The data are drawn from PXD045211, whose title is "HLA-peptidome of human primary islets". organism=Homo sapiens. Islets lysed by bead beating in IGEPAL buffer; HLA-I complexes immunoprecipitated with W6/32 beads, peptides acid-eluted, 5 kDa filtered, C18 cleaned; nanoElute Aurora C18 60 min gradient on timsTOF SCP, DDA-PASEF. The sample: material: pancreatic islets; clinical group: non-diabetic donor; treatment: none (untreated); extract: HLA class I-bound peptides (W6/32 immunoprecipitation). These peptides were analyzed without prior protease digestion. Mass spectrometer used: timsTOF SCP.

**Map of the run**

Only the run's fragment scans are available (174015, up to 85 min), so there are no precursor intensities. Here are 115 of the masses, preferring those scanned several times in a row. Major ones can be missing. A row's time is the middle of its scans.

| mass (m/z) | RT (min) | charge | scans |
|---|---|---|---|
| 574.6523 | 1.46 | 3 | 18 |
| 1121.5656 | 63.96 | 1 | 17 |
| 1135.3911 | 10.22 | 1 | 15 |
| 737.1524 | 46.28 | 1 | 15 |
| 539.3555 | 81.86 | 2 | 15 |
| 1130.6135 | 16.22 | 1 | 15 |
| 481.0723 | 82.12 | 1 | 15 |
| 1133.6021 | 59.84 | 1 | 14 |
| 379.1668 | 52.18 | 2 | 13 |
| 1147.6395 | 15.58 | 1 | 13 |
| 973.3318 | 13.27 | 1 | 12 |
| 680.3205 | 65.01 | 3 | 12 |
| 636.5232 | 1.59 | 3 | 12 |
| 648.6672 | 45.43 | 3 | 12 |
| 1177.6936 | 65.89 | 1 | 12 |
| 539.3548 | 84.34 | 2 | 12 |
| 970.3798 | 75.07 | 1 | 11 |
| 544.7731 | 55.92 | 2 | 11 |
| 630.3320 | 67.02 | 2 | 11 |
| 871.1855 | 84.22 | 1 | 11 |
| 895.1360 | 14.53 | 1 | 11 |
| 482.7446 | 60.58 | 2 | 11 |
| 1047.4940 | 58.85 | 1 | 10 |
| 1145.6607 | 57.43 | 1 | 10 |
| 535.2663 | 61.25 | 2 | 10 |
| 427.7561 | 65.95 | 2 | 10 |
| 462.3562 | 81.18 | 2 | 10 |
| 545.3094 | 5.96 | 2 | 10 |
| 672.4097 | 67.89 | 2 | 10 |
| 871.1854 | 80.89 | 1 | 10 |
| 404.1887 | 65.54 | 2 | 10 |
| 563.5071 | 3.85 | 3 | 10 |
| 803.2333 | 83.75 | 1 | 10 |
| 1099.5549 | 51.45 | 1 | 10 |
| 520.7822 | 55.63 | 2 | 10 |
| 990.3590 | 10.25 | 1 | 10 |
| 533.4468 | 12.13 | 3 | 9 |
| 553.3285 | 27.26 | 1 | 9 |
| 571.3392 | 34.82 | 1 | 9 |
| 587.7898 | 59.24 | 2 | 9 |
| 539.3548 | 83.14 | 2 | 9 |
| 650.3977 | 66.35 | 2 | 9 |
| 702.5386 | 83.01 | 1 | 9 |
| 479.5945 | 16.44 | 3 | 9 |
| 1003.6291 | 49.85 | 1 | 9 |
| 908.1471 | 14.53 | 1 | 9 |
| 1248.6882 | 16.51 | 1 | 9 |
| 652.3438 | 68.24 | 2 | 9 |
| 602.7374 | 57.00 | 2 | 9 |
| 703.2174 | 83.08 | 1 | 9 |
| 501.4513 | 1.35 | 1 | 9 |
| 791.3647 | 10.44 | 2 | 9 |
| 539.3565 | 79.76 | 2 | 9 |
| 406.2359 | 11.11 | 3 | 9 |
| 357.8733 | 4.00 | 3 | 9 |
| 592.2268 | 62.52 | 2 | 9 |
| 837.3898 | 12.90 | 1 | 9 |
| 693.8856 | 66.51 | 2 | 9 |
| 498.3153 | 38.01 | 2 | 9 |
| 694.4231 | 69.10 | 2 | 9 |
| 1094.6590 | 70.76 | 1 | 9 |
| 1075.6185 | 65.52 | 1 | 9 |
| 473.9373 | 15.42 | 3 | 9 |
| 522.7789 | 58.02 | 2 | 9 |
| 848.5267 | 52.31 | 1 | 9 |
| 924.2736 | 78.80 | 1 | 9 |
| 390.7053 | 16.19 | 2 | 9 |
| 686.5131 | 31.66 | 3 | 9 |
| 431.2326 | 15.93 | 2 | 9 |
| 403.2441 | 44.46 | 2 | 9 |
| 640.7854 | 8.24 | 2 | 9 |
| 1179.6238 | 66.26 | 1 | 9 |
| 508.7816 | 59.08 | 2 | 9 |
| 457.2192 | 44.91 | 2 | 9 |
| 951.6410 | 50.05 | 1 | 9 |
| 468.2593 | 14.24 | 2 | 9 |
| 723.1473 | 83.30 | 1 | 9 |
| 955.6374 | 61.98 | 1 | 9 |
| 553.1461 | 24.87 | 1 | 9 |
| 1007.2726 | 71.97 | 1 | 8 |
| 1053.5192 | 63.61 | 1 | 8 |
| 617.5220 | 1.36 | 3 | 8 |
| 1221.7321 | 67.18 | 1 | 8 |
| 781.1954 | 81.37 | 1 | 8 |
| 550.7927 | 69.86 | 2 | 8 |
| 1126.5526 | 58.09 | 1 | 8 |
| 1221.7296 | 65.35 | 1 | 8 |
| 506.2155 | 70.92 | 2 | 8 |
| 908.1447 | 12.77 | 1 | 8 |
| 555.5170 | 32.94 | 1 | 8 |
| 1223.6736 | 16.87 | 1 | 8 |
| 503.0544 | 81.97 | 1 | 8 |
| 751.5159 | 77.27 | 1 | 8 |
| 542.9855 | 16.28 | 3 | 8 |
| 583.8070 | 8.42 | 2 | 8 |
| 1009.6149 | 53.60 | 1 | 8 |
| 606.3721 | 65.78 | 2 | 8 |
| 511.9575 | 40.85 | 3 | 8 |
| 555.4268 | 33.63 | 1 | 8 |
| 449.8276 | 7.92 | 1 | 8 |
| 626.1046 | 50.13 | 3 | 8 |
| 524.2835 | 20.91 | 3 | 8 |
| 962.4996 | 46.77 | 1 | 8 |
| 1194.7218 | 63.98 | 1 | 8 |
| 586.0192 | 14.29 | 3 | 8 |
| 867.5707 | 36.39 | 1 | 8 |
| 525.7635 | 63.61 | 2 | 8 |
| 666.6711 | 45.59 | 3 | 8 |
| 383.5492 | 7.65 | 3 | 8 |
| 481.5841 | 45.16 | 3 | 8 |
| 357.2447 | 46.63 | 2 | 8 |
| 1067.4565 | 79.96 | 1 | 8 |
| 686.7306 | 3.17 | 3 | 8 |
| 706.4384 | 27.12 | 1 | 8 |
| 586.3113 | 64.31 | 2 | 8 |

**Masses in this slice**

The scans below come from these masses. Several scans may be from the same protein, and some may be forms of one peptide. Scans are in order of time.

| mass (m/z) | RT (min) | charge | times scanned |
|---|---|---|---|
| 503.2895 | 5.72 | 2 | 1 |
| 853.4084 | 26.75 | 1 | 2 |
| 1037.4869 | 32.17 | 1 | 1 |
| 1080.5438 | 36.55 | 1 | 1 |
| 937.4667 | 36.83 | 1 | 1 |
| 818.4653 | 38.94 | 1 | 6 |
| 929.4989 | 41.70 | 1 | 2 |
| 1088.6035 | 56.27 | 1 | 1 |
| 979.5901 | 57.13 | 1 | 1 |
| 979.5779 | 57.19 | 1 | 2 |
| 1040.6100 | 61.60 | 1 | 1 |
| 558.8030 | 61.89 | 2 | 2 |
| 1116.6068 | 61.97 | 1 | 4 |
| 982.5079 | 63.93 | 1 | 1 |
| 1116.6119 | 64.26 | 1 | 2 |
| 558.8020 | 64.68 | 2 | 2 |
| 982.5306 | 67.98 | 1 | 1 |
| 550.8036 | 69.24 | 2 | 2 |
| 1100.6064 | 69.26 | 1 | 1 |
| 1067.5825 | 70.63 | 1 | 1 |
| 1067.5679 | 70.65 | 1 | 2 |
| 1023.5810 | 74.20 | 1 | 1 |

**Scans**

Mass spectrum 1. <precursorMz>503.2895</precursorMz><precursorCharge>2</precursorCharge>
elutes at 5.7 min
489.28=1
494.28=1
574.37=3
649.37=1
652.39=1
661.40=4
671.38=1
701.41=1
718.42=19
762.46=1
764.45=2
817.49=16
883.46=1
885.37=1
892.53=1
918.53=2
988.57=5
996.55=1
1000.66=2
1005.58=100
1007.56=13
Assignments:
- y5, 574.37
- y6 +S, 661.40
- y7 +G, 718.42
- y8 +V, 817.49
- y9 +T, 918.53
- parent-H2O++, 494.28
- parent, 1005.58
Top candidate: STVGSAISRK [very strong]
Protein: Tumor protein D54 (TPD52L2, O43399)

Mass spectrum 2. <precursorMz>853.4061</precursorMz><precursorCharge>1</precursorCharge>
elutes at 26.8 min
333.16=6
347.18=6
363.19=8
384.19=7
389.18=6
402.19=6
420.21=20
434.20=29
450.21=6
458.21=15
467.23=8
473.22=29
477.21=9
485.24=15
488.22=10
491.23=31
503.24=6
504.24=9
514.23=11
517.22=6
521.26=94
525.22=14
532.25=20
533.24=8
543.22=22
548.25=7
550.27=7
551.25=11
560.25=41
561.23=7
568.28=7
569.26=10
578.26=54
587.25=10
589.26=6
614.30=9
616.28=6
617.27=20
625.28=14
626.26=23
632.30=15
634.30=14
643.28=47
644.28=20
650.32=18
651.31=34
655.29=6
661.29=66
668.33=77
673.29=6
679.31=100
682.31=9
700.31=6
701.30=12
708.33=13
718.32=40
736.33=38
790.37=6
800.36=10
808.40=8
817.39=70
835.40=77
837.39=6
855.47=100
Assignments:
- y4, 363.19
- y5 +G, 420.21
- y6 +T, 521.26
- y7 +F, 668.33
- b3 +GQF, 333.16
- b4 +T, 434.20
- b5 +G, 491.23
- b6 +S, 578.26
- b7 +T, 679.31
- b8 +G, 736.33
- y6-H2O, 503.24
- y7-H2O, 650.32
- b5-H2O, 473.22
- b6-H2O, 560.25
- b6-NH3, 561.23
- b7-H2O, 661.29
- b8-H2O, 718.32
- a6, 550.27
- a7, 651.31
- a8, 708.33
- parent-H2O, 835.40
Top candidate: GQFTGSTGV [very strong]
Protein: Protein SON (SON, P18583)

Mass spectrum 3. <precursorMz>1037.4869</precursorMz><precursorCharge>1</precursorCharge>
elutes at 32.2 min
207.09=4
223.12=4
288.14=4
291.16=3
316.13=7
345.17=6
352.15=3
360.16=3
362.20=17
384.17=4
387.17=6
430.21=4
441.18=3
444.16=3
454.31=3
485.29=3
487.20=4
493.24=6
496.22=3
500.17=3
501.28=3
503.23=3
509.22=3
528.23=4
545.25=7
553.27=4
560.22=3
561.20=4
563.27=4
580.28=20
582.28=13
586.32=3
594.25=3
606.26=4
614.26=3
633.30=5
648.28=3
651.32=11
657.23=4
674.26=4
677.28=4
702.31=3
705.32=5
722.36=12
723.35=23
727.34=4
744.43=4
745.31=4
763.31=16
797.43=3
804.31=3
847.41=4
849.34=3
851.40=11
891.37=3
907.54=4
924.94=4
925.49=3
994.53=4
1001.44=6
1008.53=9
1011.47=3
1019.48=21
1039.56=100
Assignments:
- y3 +SQK, 362.20
- y4 +M, 493.24
- y5 +S, 580.28
- y6 +A, 651.32
- y7 +A, 722.36
- y8 +E, 851.40
- b2 +WE, 316.13
- b3 +A, 387.17
- b5 +AS, 545.25
- b7 +MS, 763.31
- b8 +Q, 891.37
- y6-H2O, 633.30
- y7-NH3, 705.32
- b7-H2O, 745.31
- a2, 288.14
- parent-H2O, 1019.48
Top candidate: WEAASMSQK [very strong]
Protein: Nucleolar protein 6 (NOL6, Q9H6R4)

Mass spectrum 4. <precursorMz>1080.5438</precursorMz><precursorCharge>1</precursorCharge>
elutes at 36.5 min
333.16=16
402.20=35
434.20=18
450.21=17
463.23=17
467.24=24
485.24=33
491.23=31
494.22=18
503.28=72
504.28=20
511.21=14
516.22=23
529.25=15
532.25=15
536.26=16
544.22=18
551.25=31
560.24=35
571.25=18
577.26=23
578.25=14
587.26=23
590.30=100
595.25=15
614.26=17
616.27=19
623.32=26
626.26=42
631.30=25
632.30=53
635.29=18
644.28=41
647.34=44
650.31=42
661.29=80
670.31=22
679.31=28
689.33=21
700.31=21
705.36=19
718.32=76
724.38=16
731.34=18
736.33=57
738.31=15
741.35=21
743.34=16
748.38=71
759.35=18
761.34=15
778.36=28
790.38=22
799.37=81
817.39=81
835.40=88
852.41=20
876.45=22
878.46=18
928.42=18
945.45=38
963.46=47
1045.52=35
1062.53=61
Relative to scan 2, the neutral mass is about 227.14 Da heavier. Shared peaks include scan 2's b3, b4, b5, b6, b7 and b8. Shifted by that mass: scan 2's y5 to 647.34 (y7 here), y6 to 748.38 (y8 here).
Assignments:
- y5, 503.28
- y6 +S, 590.30
- y7 +G, 647.34
- y8 +T, 748.38
- b3 +GQF, 333.16
- b4 +T, 434.20
- b5 +G, 491.23
- b6 +S, 578.25
- b7 +T, 679.31
- b8 +G, 736.33
- b9 +V, 835.40
- b10 +Q, 963.46
- y8-NH3, 731.34
- y9-NH3, 878.46
- b6-H2O, 560.24
- b7-H2O, 661.29
- b8-H2O, 718.32
- b9-H2O, 817.39
- b10-H2O, 945.45
- a5, 463.23
- parent-H2O, 1062.53
- y5 13C, 504.28
Top candidate: GQFTGSTGVQV [very strong]
Protein: Protein SON (SON, P18583)

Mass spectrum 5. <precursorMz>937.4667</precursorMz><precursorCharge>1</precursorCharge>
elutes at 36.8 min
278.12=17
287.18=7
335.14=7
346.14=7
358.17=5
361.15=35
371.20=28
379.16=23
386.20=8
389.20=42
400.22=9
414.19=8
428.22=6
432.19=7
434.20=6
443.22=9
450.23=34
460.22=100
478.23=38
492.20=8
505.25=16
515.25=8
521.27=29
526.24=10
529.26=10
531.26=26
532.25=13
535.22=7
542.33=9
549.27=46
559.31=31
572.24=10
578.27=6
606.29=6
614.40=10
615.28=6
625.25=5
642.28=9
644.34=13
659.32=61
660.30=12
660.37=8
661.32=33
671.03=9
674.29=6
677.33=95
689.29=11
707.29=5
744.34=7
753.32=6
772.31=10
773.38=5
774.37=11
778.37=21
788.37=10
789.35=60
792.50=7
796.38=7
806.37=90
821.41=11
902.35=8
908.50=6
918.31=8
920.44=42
Assignments:
- y3 +QEL, 389.20
- y5 +VA, 559.31
- y6 +T, 660.37
- b2 +YN, 278.12
- b3 +T, 379.16
- b4 +V, 478.23
- b5 +A, 549.27
- b6 +Q, 677.33
- b7 +E, 806.37
- y3-H2O, 371.20
- y4-NH3, 443.22
- b5-H2O, 531.26
- b5-NH3, 532.25
- b6-H2O, 659.32
- b6-NH3, 660.30
- b7-H2O, 788.37
- b7-NH3, 789.35
- a4, 450.23
- a5, 521.27
- a7, 778.37
- parent-NH3, 920.44
- NTVA internal, 386.20
- TVAQ internal, 400.22
- VAQE internal, 428.22
Top candidate: YNTVAQEL [very strong]
Protein: Protein SON (SON, P18583)

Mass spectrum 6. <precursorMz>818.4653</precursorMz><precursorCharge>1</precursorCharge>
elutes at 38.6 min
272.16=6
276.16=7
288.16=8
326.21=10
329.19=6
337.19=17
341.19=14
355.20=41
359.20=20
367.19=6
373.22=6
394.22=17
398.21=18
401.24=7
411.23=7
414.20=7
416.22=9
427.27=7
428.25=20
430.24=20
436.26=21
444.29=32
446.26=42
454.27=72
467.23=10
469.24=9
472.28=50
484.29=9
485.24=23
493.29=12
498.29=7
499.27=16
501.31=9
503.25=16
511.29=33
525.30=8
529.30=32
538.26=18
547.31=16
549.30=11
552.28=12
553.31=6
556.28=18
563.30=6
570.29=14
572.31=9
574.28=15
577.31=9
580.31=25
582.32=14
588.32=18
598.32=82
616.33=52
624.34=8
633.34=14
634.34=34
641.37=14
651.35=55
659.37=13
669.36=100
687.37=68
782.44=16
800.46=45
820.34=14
Assignments:
- y5, 446.26
- y6 +T, 547.31
- y7 +S, 634.34
- b3 +ALS, 272.16
- b5 +TV, 472.28
- b6 +G, 529.30
- b7 +S, 616.33
- b8 +A, 687.37
- y4-H2O, 329.19
- y5-H2O, 428.25
- b4-H2O, 355.20
- b5-H2O, 454.27
- b6-H2O, 511.29
- b7-H2O, 598.32
- b8-H2O, 669.36
- a5, 444.29
- a6, 501.31
- a8, 659.37
- parent-H2O, 800.46
- STV internal, 288.16
- LSTV internal, 401.24
Top candidate: ALSTVGSAI [strong]
Protein: Tumor protein D54 (TPD52L2, O43399)

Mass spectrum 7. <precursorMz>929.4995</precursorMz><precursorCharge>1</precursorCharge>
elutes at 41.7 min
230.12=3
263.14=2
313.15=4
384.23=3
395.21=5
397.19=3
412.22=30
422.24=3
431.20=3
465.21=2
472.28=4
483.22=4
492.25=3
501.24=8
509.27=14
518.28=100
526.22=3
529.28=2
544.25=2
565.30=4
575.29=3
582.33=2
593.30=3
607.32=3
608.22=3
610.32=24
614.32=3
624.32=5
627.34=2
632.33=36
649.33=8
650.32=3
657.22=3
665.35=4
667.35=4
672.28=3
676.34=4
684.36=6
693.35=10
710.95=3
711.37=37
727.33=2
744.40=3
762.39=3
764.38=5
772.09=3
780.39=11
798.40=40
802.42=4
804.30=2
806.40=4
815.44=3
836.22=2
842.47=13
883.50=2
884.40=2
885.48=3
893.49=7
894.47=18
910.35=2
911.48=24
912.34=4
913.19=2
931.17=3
Assignments:
- y5, 518.28
- y6 +N, 632.33
- y8 +PL, 842.47
- b4, 412.22
- b5 +P, 509.27
- b6 +T, 610.32
- b7 +T, 711.37
- b8 +S, 798.40
- y6-H2O, 614.32
- b5-NH3, 492.25
- b6-NH3, 593.30
- b7-H2O, 693.35
- b8-H2O, 780.39
- a4, 384.23
- a6, 582.33
- parent-H2O, 911.48
- PLNP internal, 422.24
Top candidate: SPLNPTTSL [very strong]
Protein: 1-phosphatidylinositol 4,5-bisphosphate phosphodiesterase epsilon-1 (PLCE1, Q9P212)

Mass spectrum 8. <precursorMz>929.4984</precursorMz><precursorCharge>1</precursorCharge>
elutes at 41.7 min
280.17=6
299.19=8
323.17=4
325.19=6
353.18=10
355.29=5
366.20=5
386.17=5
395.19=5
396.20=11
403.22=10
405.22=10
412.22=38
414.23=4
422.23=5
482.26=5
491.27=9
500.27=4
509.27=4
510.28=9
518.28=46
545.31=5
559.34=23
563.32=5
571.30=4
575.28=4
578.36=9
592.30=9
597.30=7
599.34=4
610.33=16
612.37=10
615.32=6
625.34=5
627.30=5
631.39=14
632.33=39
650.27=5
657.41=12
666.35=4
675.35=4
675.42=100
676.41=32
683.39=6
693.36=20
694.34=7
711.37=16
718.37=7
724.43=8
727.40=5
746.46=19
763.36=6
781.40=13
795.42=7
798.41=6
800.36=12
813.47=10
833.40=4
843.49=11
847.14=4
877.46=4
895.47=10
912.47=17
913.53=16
The same precursor as scan 7 and at about the same time. Recurring here: that scan's b4, b5, b6, b7, b8, y5 and y6.
Assignments:
- y5, 518.28
- y6 +N, 632.33
- b4, 412.22
- b5 +P, 509.27
- b6 +T, 610.33
- b7 +T, 711.37
- b8 +S, 798.41
- y4-H2O, 403.22
- y5-H2O, 500.27
- y7-H2O, 727.40
- b4-NH3, 395.19
- b7-H2O, 693.36
- b7-NH3, 694.34
- parent-NH3, 912.47
- PLN internal, 325.19
Top candidate: SPLNPTTSL [very strong]
Protein: 1-phosphatidylinositol 4,5-bisphosphate phosphodiesterase epsilon-1 (PLCE1, Q9P212)

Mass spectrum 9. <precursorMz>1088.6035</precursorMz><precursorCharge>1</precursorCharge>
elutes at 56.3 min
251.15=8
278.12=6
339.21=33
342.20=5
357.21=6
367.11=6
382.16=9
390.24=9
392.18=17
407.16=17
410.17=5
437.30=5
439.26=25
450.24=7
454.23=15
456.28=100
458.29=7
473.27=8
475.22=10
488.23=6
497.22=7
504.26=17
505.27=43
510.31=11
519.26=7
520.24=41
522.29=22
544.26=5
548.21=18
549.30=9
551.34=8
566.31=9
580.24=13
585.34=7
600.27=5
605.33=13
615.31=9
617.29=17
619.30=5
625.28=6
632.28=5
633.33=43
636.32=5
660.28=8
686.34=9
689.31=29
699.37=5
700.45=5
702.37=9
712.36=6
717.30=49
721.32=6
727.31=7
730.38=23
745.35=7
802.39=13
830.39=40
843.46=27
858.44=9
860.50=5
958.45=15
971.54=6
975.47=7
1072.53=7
Assignments:
- y4, 456.28
- y6 +DQ, 699.37
- b3 +LLY, 390.24
- b4 +D, 505.27
- b5 +Q, 633.33
- b6 +P, 730.38
- b7 +L, 843.46
- y4-NH3, 439.26
- b5-H2O, 615.31
- b6-H2O, 712.36
- a5, 605.33
- QPL internal, 339.21
- LYD internal, 392.18
- YDQ internal, 407.16
- DQPL internal, 454.23
- LYDQ internal, 520.24
Top candidate: LLYDQPLQV [very strong]
Protein: Erbin (ERBIN, Q96RT1)

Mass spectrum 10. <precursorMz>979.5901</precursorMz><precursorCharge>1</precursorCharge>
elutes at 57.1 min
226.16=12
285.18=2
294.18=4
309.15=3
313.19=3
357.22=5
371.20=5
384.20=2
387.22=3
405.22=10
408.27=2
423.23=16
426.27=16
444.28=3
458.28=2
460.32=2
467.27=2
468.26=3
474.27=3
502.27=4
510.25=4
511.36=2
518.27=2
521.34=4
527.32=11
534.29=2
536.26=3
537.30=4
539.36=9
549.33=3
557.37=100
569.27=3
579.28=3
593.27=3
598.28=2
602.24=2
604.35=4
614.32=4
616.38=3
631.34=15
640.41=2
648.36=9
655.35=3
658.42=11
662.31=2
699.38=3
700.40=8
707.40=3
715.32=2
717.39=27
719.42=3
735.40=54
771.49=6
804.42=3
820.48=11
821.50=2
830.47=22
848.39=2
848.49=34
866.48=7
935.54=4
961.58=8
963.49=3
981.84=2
Assignments:
- y4, 460.32
- y5 +P, 557.37
- y6 +T, 658.42
- y7 +L, 771.49
- b4, 423.23
- b6 +PK, 648.36
- b7 +S, 735.40
- b8 +I, 848.49
- y5-H2O, 539.36
- y6-H2O, 640.41
- b4-H2O, 405.22
- b5-H2O, 502.27
- b6-NH3, 631.34
- b7-H2O, 717.39
- b8-H2O, 830.47
- a3, 294.18
- a7, 707.40
- parent-H2O, 961.58
- PK internal, 226.16
- PKS internal, 313.19
- PKSI internal, 426.27
Top candidate: [Gln->pyro-Glu]-QPLTPKSIL [very strong]
Protein: Ubiquitin-like protein 7 (UBL7, Q96S82)

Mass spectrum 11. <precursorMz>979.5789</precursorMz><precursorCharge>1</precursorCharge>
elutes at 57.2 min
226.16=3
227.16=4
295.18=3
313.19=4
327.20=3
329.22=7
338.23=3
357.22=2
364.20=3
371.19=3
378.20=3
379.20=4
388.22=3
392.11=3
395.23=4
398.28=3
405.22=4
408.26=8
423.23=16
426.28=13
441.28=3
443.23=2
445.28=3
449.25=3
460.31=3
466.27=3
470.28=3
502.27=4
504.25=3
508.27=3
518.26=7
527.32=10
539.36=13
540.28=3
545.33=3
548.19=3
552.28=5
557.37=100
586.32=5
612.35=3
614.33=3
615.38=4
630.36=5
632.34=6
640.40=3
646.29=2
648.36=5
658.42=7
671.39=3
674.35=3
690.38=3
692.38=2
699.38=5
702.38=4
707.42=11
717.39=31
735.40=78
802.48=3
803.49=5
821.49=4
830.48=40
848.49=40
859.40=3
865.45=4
Same precursor as scan 10 and at about the same time. Shared peaks include scan 10's b4, b7, b8, y4, y5 and y6.
Assignments:
- y4, 460.31
- y5 +P, 557.37
- y6 +T, 658.42
- b4, 423.23
- b7 +PKS, 735.40
- b8 +I, 848.49
- y5-H2O, 539.36
- y6-H2O, 640.40
- b4-H2O, 405.22
- b5-H2O, 502.27
- b6-H2O, 630.36
- b7-H2O, 717.39
- b8-H2O, 830.48
- a4, 395.23
- a7, 707.42
- PK internal, 226.16
- PKS-H2O internal, 295.18
- PKS internal, 313.19
- TPK internal, 327.20
- KSI internal, 329.22
- PKSI internal, 426.28
Top candidate: [Gln->pyro-Glu]-QPLTPKSIL [very strong]
Protein: Ubiquitin-like protein 7 (UBL7, Q96S82)

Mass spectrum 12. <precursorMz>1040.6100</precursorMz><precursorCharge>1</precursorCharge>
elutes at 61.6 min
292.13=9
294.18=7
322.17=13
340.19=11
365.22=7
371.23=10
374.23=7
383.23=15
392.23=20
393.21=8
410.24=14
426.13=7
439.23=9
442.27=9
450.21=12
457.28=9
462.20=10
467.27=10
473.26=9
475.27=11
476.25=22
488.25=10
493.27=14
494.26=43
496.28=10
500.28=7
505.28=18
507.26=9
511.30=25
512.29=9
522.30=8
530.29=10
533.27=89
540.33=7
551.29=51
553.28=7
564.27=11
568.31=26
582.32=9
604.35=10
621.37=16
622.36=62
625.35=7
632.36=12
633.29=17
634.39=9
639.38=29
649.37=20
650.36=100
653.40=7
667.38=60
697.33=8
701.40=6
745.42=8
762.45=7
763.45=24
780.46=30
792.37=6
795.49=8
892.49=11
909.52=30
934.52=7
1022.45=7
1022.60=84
Assignments:
- y3 +LEL, 374.23
- b4, 410.24
- b5 +T, 511.30
- b6 +G, 568.31
- b7 +V, 667.38
- b8 +L, 780.46
- b9 +E, 909.52
- b5-H2O, 493.27
- b5-NH3, 494.26
- b6-NH3, 551.29
- b7-H2O, 649.37
- b7-NH3, 650.36
- b8-H2O, 762.45
- b8-NH3, 763.45
- b9-NH3, 892.49
- a7, 639.38
- parent-H2O, 1022.60
- TGVL internal, 371.23
- PLAT internal, 383.23
Top candidate: QPLATGVLEL [very strong]
Protein: Protein SON (SON, P18583)

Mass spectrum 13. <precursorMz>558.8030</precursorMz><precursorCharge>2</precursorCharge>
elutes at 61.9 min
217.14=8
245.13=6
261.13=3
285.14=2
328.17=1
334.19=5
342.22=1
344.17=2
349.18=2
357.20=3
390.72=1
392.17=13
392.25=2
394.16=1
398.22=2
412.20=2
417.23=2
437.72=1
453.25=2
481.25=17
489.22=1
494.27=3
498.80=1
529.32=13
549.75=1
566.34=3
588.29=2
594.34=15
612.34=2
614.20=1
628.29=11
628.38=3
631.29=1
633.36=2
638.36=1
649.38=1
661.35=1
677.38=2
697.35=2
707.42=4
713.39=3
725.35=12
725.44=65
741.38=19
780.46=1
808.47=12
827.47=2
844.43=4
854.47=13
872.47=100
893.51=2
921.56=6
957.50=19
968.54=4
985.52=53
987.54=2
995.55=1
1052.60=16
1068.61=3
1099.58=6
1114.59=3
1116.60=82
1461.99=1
Assignments:
- y3 +FLL, 392.25
- y4 +H, 529.32
- y5 +V, 628.38
- y6 +P, 725.44
- y7 +M[Oxidation], 872.47
- b2 +ML, 245.13
- b3 +M[Oxidation], 392.17
- b4 +P, 489.22
- b5 +V, 588.29
- b6 +H, 725.35
- b8 +FL, 985.52
- y7-CH4SO, 808.47
- y8-CH4SO, 921.56
- b3-CH4SO, 328.17
- b6-CH4SO, 661.35
- a2, 217.14
- a6, 697.35
- a8, 957.50
- parent, 1116.60
- HF internal, 285.14
- PVH internal, 334.19
- M[Oxidation]PV internal, 344.17
- HFL internal, 398.22
- PVHF internal, 481.25
- PVHFL internal, 594.34
Top candidate: MLM[Oxidation]PVHFLL [very strong]
Protein: Urocortin-3 (UCN3, Q969E3)

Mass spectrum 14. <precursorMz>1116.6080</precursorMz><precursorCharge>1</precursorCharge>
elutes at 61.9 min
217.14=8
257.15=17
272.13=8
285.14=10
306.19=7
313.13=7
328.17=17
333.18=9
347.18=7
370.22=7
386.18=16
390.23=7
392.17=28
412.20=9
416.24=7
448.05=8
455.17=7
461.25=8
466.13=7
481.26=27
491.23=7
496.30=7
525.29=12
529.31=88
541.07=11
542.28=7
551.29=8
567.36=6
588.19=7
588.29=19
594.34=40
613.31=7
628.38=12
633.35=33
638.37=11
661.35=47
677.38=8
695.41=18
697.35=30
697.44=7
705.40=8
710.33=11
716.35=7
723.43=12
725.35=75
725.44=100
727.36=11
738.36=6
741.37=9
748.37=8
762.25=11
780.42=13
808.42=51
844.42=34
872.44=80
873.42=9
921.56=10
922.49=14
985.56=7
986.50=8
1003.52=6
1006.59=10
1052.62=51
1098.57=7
The same neutral mass as scan 13, in a different charge state and at about the same time. A modification may sit on another residue here, which would move the fragments between the two sites. Recurring here: that scan's b3, b5, b6, y4, y5 and y6.
Assignments:
- y4, 529.31
- y5 +V, 628.38
- y6 +P, 725.44
- b3 +M[Oxidation]LM, 392.17
- b5 +PV, 588.29
- b6 +H, 725.35
- b3-CH4SO, 328.17
- b6-CH4SO, 661.35
- b7-CH4SO, 808.42
- a6, 697.35
- parent-H2O, 1098.57
- PVHF internal, 481.26
- PVHFL internal, 594.34
Top candidate: M[Oxidation]LMPVHFLL [moderate]; MLM[Oxidation]PVHFLL [very weak]
Protein: Urocortin-3 (UCN3, Q969E3)

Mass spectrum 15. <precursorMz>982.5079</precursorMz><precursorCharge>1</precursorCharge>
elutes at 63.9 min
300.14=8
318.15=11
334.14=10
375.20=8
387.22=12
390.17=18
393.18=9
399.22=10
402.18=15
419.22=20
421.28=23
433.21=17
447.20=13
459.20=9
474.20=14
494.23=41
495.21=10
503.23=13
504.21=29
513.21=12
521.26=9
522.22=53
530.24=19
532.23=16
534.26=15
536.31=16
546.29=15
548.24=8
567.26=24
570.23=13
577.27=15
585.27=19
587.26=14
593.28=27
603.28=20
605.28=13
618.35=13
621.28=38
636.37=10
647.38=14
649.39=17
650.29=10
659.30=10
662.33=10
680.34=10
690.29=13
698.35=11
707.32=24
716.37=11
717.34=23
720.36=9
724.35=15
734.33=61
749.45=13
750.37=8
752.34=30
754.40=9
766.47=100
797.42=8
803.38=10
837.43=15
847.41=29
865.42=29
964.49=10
Assignments:
- y5, 536.31
- y8 +GGF, 797.42
- b4, 300.14
- b5 +F, 447.20
- b6 +T, 548.24
- b7 +G, 605.28
- b8 +F, 752.34
- b9 +L, 865.42
- b6-H2O, 530.24
- b7-H2O, 587.26
- b8-H2O, 734.33
- b9-H2O, 847.41
- a7, 577.27
- a8, 724.35
- a9, 837.43
- parent-H2O, 964.49
- QGGF internal, 390.17
Top candidate: GQGGFTGFLV [strong]
Protein: Nucleolar protein 6 (NOL6, Q9H6R4)

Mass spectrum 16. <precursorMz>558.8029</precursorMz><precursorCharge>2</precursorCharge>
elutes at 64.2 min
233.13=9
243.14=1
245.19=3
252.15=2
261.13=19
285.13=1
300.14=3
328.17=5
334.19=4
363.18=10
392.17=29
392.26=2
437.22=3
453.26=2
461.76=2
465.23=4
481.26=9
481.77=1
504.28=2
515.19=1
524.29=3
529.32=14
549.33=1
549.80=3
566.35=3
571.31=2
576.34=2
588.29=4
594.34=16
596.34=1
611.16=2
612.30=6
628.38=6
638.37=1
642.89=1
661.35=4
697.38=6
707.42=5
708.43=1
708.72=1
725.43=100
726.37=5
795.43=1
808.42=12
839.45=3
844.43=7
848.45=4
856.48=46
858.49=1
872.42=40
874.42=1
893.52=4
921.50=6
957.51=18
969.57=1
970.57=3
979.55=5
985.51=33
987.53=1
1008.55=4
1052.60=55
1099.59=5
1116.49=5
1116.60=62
Same precursor as scan 13, but 2 min later. A modification may sit on another residue here, which would move the fragments between the two sites. Recurring here: that scan's b3, b5, b8, y3, y4, y5 and y6.
Assignments:
- y2 +LL, 245.19
- y3 +F, 392.26
- y4 +H, 529.32
- y5 +V, 628.38
- y6 +P, 725.43
- y7 +M, 856.48
- y8 +L, 969.57
- b2 +M[Oxidation]L, 261.13
- b3 +M, 392.17
- b5 +PV, 588.29
- b6++ +H, 363.18
- b7 +F, 872.42
- b8 +L, 985.51
- b3-CH4SO, 328.17
- b5-CH4SO, 524.29
- b6-CH4SO, 661.35
- b7-CH4SO, 808.42
- b8-CH4SO, 921.50
- a2, 233.13
- a7, 844.43
- a8, 957.51
- parent-H2O++, 549.80
- parent, 1116.60
- PVH internal, 334.19
- MPVH internal, 465.23
- PVHF internal, 481.26
- PVHFL internal, 594.34
Top candidate: M[Oxidation]LMPVHFLL [very strong]
Protein: Urocortin-3 (UCN3, Q969E3)

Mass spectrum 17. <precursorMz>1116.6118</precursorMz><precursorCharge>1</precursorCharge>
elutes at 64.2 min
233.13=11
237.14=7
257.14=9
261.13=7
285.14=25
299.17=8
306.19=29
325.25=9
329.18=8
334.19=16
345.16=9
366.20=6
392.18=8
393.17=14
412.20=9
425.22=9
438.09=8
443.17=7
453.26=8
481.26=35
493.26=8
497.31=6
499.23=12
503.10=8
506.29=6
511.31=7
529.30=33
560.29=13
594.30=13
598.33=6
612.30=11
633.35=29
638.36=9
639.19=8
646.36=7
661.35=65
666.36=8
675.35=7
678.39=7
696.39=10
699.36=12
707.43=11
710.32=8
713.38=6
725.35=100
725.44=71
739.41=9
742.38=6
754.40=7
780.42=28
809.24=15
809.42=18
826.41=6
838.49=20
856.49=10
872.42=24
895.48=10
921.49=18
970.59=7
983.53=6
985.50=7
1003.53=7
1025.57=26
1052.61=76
The same neutral mass as scan 13, in a different charge state, but 2 min later. A modification may sit on another residue here, which would move the fragments between the two sites. Recurring here: scan 13's b3, b6, b8 and y6.
Assignments:
- y6, 725.44
- y7 +M, 856.49
- b2 +M[Oxidation]L, 261.13
- b3 +M, 392.18
- b6 +PVH, 725.35
- b7 +F, 872.42
- b8 +L, 985.50
- y4-H2O, 511.31
- b4-CH4SO, 425.22
- b6-CH4SO, 661.35
- a2, 233.13
- parent-CH4SO, 1052.61
- PVH internal, 334.19
- PVHF internal, 481.26
Top candidate: M[Oxidation]LMPVHFLL [strong]; MLM[Oxidation]PVHFLL [very weak]
Protein: Urocortin-3 (UCN3, Q969E3)

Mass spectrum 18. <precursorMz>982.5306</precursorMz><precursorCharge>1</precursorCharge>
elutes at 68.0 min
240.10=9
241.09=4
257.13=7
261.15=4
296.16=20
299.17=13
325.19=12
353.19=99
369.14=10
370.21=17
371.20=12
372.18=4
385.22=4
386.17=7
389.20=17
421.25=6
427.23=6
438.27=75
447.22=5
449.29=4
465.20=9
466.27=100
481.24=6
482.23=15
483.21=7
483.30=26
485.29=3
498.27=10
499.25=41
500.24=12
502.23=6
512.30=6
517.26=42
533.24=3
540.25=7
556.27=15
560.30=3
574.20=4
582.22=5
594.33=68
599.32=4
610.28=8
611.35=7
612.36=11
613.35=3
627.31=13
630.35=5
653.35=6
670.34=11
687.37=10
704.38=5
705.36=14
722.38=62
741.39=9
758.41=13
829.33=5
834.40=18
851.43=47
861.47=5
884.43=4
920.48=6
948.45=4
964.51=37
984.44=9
Assignments:
- y2 +EL, 261.15
- y3 +Q, 389.20
- y4 +Q, 517.26
- y5 +L, 630.35
- y6 +G, 687.37
- y7 +A, 758.41
- b3 +[Gln->pyro-Glu]-QLA, 296.16
- b4 +G, 353.19
- b5 +L, 466.27
- b6 +Q, 594.33
- b7 +Q, 722.38
- b8 +E, 851.43
- y4-H2O, 499.25
- y4-NH3, 500.24
- y6-NH3, 670.34
- y7-NH3, 741.39
- b7-H2O, 704.38
- b7-NH3, 705.36
- b8-NH3, 834.40
- a4, 325.19
- a5, 438.27
- parent-H2O, 964.51
- QQ internal, 257.13
- GLQ internal, 299.17
- LQQ internal, 370.21
- QQE internal, 386.17
- GLQQ internal, 427.23
Top candidate: [Gln->pyro-Glu]-QLAGLQQEL [very strong]
Protein: SUN domain-containing protein 2 (SUN2, Q9UH99)

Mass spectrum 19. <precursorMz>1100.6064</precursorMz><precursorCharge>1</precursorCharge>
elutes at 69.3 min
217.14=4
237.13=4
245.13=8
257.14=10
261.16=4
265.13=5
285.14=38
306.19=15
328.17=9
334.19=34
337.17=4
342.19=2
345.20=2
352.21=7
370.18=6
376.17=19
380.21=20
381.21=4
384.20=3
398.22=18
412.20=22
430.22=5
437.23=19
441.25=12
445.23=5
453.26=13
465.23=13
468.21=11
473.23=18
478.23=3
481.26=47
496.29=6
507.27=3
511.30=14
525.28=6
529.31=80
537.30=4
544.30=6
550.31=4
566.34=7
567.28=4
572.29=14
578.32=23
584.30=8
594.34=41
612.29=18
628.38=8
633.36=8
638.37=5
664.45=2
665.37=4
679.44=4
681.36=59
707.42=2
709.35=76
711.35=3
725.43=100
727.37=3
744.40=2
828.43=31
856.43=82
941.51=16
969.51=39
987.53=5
Against scan 16, this peptide measures about 15.99 Da lighter. Recurring here: scan 16's y4, y5 and y6. Moved by the same mass: that scan's b2 to 245.13, b3 to 376.17, b5 to 572.29, b7 to 856.43, b8 to 969.51.
Assignments:
- y4, 529.31
- y5 +V, 628.38
- y6 +P, 725.43
- b2 +ML, 245.13
- b3 +M, 376.17
- b4 +P, 473.23
- b5 +V, 572.29
- b6 +H, 709.35
- b7 +F, 856.43
- b8 +L, 969.51
- y4-H2O, 511.30
- a2, 217.14
- a4, 445.23
- a5, 544.30
- a6, 681.36
- a7, 828.43
- a8, 941.51
- VH internal, 237.13
- HF-CO internal, 257.14
- FL internal, 261.16
- HF internal, 285.14
- MPV internal, 328.17
- PVH internal, 334.19
- LMP internal, 342.19
- VHF internal, 384.20
- HFL internal, 398.22
- LMPV internal, 441.25
- MPVH internal, 465.23
- PVHF internal, 481.26
- PVHFL internal, 594.34
Top candidate: MLMPVHFLL [very strong]
Protein: Urocortin-3 (UCN3, Q969E3)

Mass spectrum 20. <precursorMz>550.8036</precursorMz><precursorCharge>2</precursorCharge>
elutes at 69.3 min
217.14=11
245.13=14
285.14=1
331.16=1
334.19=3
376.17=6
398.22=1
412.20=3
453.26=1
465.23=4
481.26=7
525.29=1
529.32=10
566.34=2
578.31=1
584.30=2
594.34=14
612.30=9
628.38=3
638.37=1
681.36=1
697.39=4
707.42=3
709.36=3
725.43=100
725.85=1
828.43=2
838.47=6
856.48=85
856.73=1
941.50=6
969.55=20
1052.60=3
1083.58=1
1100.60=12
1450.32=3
Same neutral mass as scan 19, in a different charge state and at about the same time. Recurring here: scan 19's b2, b3, b6, y4, y5 and y6.
Assignments:
- y4, 529.32
- y5 +V, 628.38
- y6 +P, 725.43
- y7 +M, 856.48
- y8 +L, 969.55
- b2 +ML, 245.13
- b3 +M, 376.17
- b6 +PVH, 709.36
- a2, 217.14
- a6, 681.36
- parent, 1100.60
- HF internal, 285.14
- PVH internal, 334.19
- HFL internal, 398.22
- MPVH internal, 465.23
- PVHF internal, 481.26
- PVHFL internal, 594.34
Top candidate: MLMPVHFLL [very strong]
Protein: Urocortin-3 (UCN3, Q969E3)

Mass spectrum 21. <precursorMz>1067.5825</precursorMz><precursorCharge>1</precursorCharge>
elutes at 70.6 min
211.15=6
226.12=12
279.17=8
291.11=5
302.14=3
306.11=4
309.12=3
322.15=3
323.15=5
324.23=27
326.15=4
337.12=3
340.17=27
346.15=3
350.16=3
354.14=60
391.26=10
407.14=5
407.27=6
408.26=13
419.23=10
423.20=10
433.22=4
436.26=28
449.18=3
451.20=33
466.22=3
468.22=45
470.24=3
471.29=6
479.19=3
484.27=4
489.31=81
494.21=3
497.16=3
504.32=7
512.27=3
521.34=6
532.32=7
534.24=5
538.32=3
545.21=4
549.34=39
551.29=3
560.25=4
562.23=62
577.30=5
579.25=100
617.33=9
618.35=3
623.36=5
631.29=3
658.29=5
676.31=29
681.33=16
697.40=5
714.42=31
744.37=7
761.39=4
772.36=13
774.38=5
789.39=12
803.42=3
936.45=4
Assignments:
- y2 +IF, 279.17
- y4 +PL, 489.31
- y6 +PQ, 714.42
- b3 +[Gln->pyro-Glu]-QQN, 354.14
- b4 +P, 451.20
- b5 +Q, 579.25
- b6 +P, 676.31
- b7 +L, 789.39
- y6-NH3, 697.40
- b5-NH3, 562.23
- b7-NH3, 772.36
- a3, 326.15
- a4, 423.20
- a7, 761.39
- PL internal, 211.15
- PQ internal, 226.12
- PLI internal, 324.23
- QNP internal, 340.17
- PQPL internal, 436.26
- QNPQ internal, 468.22
- PQPLI internal, 549.34
Top candidate: [Gln->pyro-Glu]-QQNPQPLIF [strong]
Protein: AH receptor-interacting protein (AIP, O00170)

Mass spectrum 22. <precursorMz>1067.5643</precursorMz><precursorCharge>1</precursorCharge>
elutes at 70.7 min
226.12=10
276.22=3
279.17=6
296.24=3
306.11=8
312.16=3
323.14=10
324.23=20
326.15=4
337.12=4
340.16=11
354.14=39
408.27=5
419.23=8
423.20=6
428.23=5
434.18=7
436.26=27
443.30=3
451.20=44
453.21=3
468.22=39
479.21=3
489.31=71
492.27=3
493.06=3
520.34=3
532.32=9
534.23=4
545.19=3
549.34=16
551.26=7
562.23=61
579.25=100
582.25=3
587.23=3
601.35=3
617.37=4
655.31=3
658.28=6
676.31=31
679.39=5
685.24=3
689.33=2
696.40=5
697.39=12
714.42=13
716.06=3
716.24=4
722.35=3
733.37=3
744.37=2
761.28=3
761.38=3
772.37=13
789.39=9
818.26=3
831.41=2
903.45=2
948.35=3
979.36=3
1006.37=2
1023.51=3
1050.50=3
Same precursor as scan 21 and at about the same time. Recurring here: that scan's b3, b4, b5, b6, b7, y2, y4 and y6.
Assignments:
- y2 +IF, 279.17
- y4 +PL, 489.31
- y5 +Q, 617.37
- y6 +P, 714.42
- b3 +[Gln->pyro-Glu]-QQN, 354.14
- b4 +P, 451.20
- b5 +Q, 579.25
- b6 +P, 676.31
- b7 +L, 789.39
- y6-NH3, 697.39
- b5-NH3, 562.23
- b7-NH3, 772.37
- a3, 326.15
- a4, 423.20
- a5, 551.26
- PQ internal, 226.12
- PLI internal, 324.23
- QNP internal, 340.16
- PQPL internal, 436.26
- QNPQ internal, 468.22
- PQPLI internal, 549.34
Top candidate: [Gln->pyro-Glu]-QQNPQPLIF [very strong]
Protein: AH receptor-interacting protein (AIP, O00170)

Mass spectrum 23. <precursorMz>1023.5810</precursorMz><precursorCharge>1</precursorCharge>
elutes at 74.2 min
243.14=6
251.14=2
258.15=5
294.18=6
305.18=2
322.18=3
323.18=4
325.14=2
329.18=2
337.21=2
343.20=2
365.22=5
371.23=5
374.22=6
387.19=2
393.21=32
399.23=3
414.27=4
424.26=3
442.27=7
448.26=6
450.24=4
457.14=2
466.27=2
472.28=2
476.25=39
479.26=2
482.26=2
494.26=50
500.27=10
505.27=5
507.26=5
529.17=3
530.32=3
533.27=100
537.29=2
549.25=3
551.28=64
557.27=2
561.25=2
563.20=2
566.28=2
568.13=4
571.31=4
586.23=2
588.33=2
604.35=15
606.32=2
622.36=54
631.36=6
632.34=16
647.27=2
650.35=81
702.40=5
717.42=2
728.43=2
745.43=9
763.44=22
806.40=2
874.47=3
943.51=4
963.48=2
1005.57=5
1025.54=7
Against scan 12, the neutral mass is about 17.03 Da lighter. Moved by the same mass: scan 12's b4 to 393.21, b5 to 494.26, b6 to 551.28, b7 to 650.35, b8 to 763.44.
Assignments:
- y5, 530.32
- y6 +T, 631.36
- y7 +A, 702.40
- b3 +[Gln->pyro-Glu]-QPL, 322.18
- b4 +A, 393.21
- b5 +T, 494.26
- b6 +G, 551.28
- b7 +V, 650.35
- b8 +L, 763.44
- y2-H2O, 243.14
- b5-H2O, 476.25
- b6-H2O, 533.27
- b7-H2O, 632.34
- b8-H2O, 745.43
- b9-H2O, 874.47
- a3, 294.18
- a4, 365.22
- a5, 466.27
- a7, 622.36
- parent-H2O, 1005.57
- TGV internal, 258.15
- ATGV internal, 329.18
- LATG internal, 343.20
- TGVL internal, 371.23
- GVLE internal, 399.23
Top candidate: [Gln->pyro-Glu]-QPLATGVLEL [very strong]
Protein: Protein SON (SON, P18583)

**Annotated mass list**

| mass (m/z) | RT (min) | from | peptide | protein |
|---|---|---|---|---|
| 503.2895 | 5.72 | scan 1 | STVGSAISRK | TPD52L2 |
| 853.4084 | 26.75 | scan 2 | GQFTGSTGV | SON |
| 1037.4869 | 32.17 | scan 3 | WEAASMSQK | NOL6 |
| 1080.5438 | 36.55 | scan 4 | GQFTGSTGVQV | SON |
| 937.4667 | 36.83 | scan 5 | YNTVAQEL | SON |
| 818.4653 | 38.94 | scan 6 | ALSTVGSAI | TPD52L2 |
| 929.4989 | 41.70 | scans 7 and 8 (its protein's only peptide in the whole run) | SPLNPTTSL | PLCE1 (rests on one peptide) |
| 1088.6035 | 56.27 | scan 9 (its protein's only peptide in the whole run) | LLYDQPLQV | ERBIN (rests on one peptide) |
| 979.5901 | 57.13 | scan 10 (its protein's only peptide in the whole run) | [Gln->pyro-Glu]-QPLTPKSIL | UBL7 (rests on one peptide) |
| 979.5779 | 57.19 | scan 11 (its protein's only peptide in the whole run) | [Gln->pyro-Glu]-QPLTPKSIL | UBL7 (rests on one peptide) |
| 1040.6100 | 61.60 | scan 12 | QPLATGVLEL | SON |
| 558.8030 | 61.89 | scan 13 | MLM[Oxidation]PVHFLL | UCN3 |
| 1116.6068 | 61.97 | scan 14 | M[Oxidation]LMPVHFLL (site uncertain) | UCN3 |
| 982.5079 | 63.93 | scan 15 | GQGGFTGFLV | NOL6 |
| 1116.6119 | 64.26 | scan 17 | M[Oxidation]LMPVHFLL (site uncertain) | UCN3 |
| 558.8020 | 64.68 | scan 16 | M[Oxidation]LMPVHFLL | UCN3 |
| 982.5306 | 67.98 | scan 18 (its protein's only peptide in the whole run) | [Gln->pyro-Glu]-QLAGLQQEL | SUN2 (rests on one peptide) |
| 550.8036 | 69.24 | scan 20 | MLMPVHFLL | UCN3 |
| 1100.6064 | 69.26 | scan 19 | MLMPVHFLL | UCN3 |
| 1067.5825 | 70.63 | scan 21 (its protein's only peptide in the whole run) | [Gln->pyro-Glu]-QQNPQPLIF | AIP (rests on one peptide) |
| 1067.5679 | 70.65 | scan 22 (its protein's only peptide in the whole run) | [Gln->pyro-Glu]-QQNPQPLIF | AIP (rests on one peptide) |
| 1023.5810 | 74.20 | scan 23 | [Gln->pyro-Glu]-QPLATGVLEL | SON |

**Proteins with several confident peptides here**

- Scans 1 and 6: 2 peptides of Tumor protein D54 (TPD52L2, O43399). These scans cover residues 143-154 of its 206 residues.
- Scans 2, 4, 5, 12 and 23: 4 peptides of Protein SON (SON, P18583). These scans cover residues 623-632, 684-691 and 2268-2278 of its 2426 residues.
- Scans 3 and 15: 2 peptides of Nucleolar protein 6 (NOL6, Q9H6R4). These scans cover residues 343-352 and 603-611 of its 1146 residues.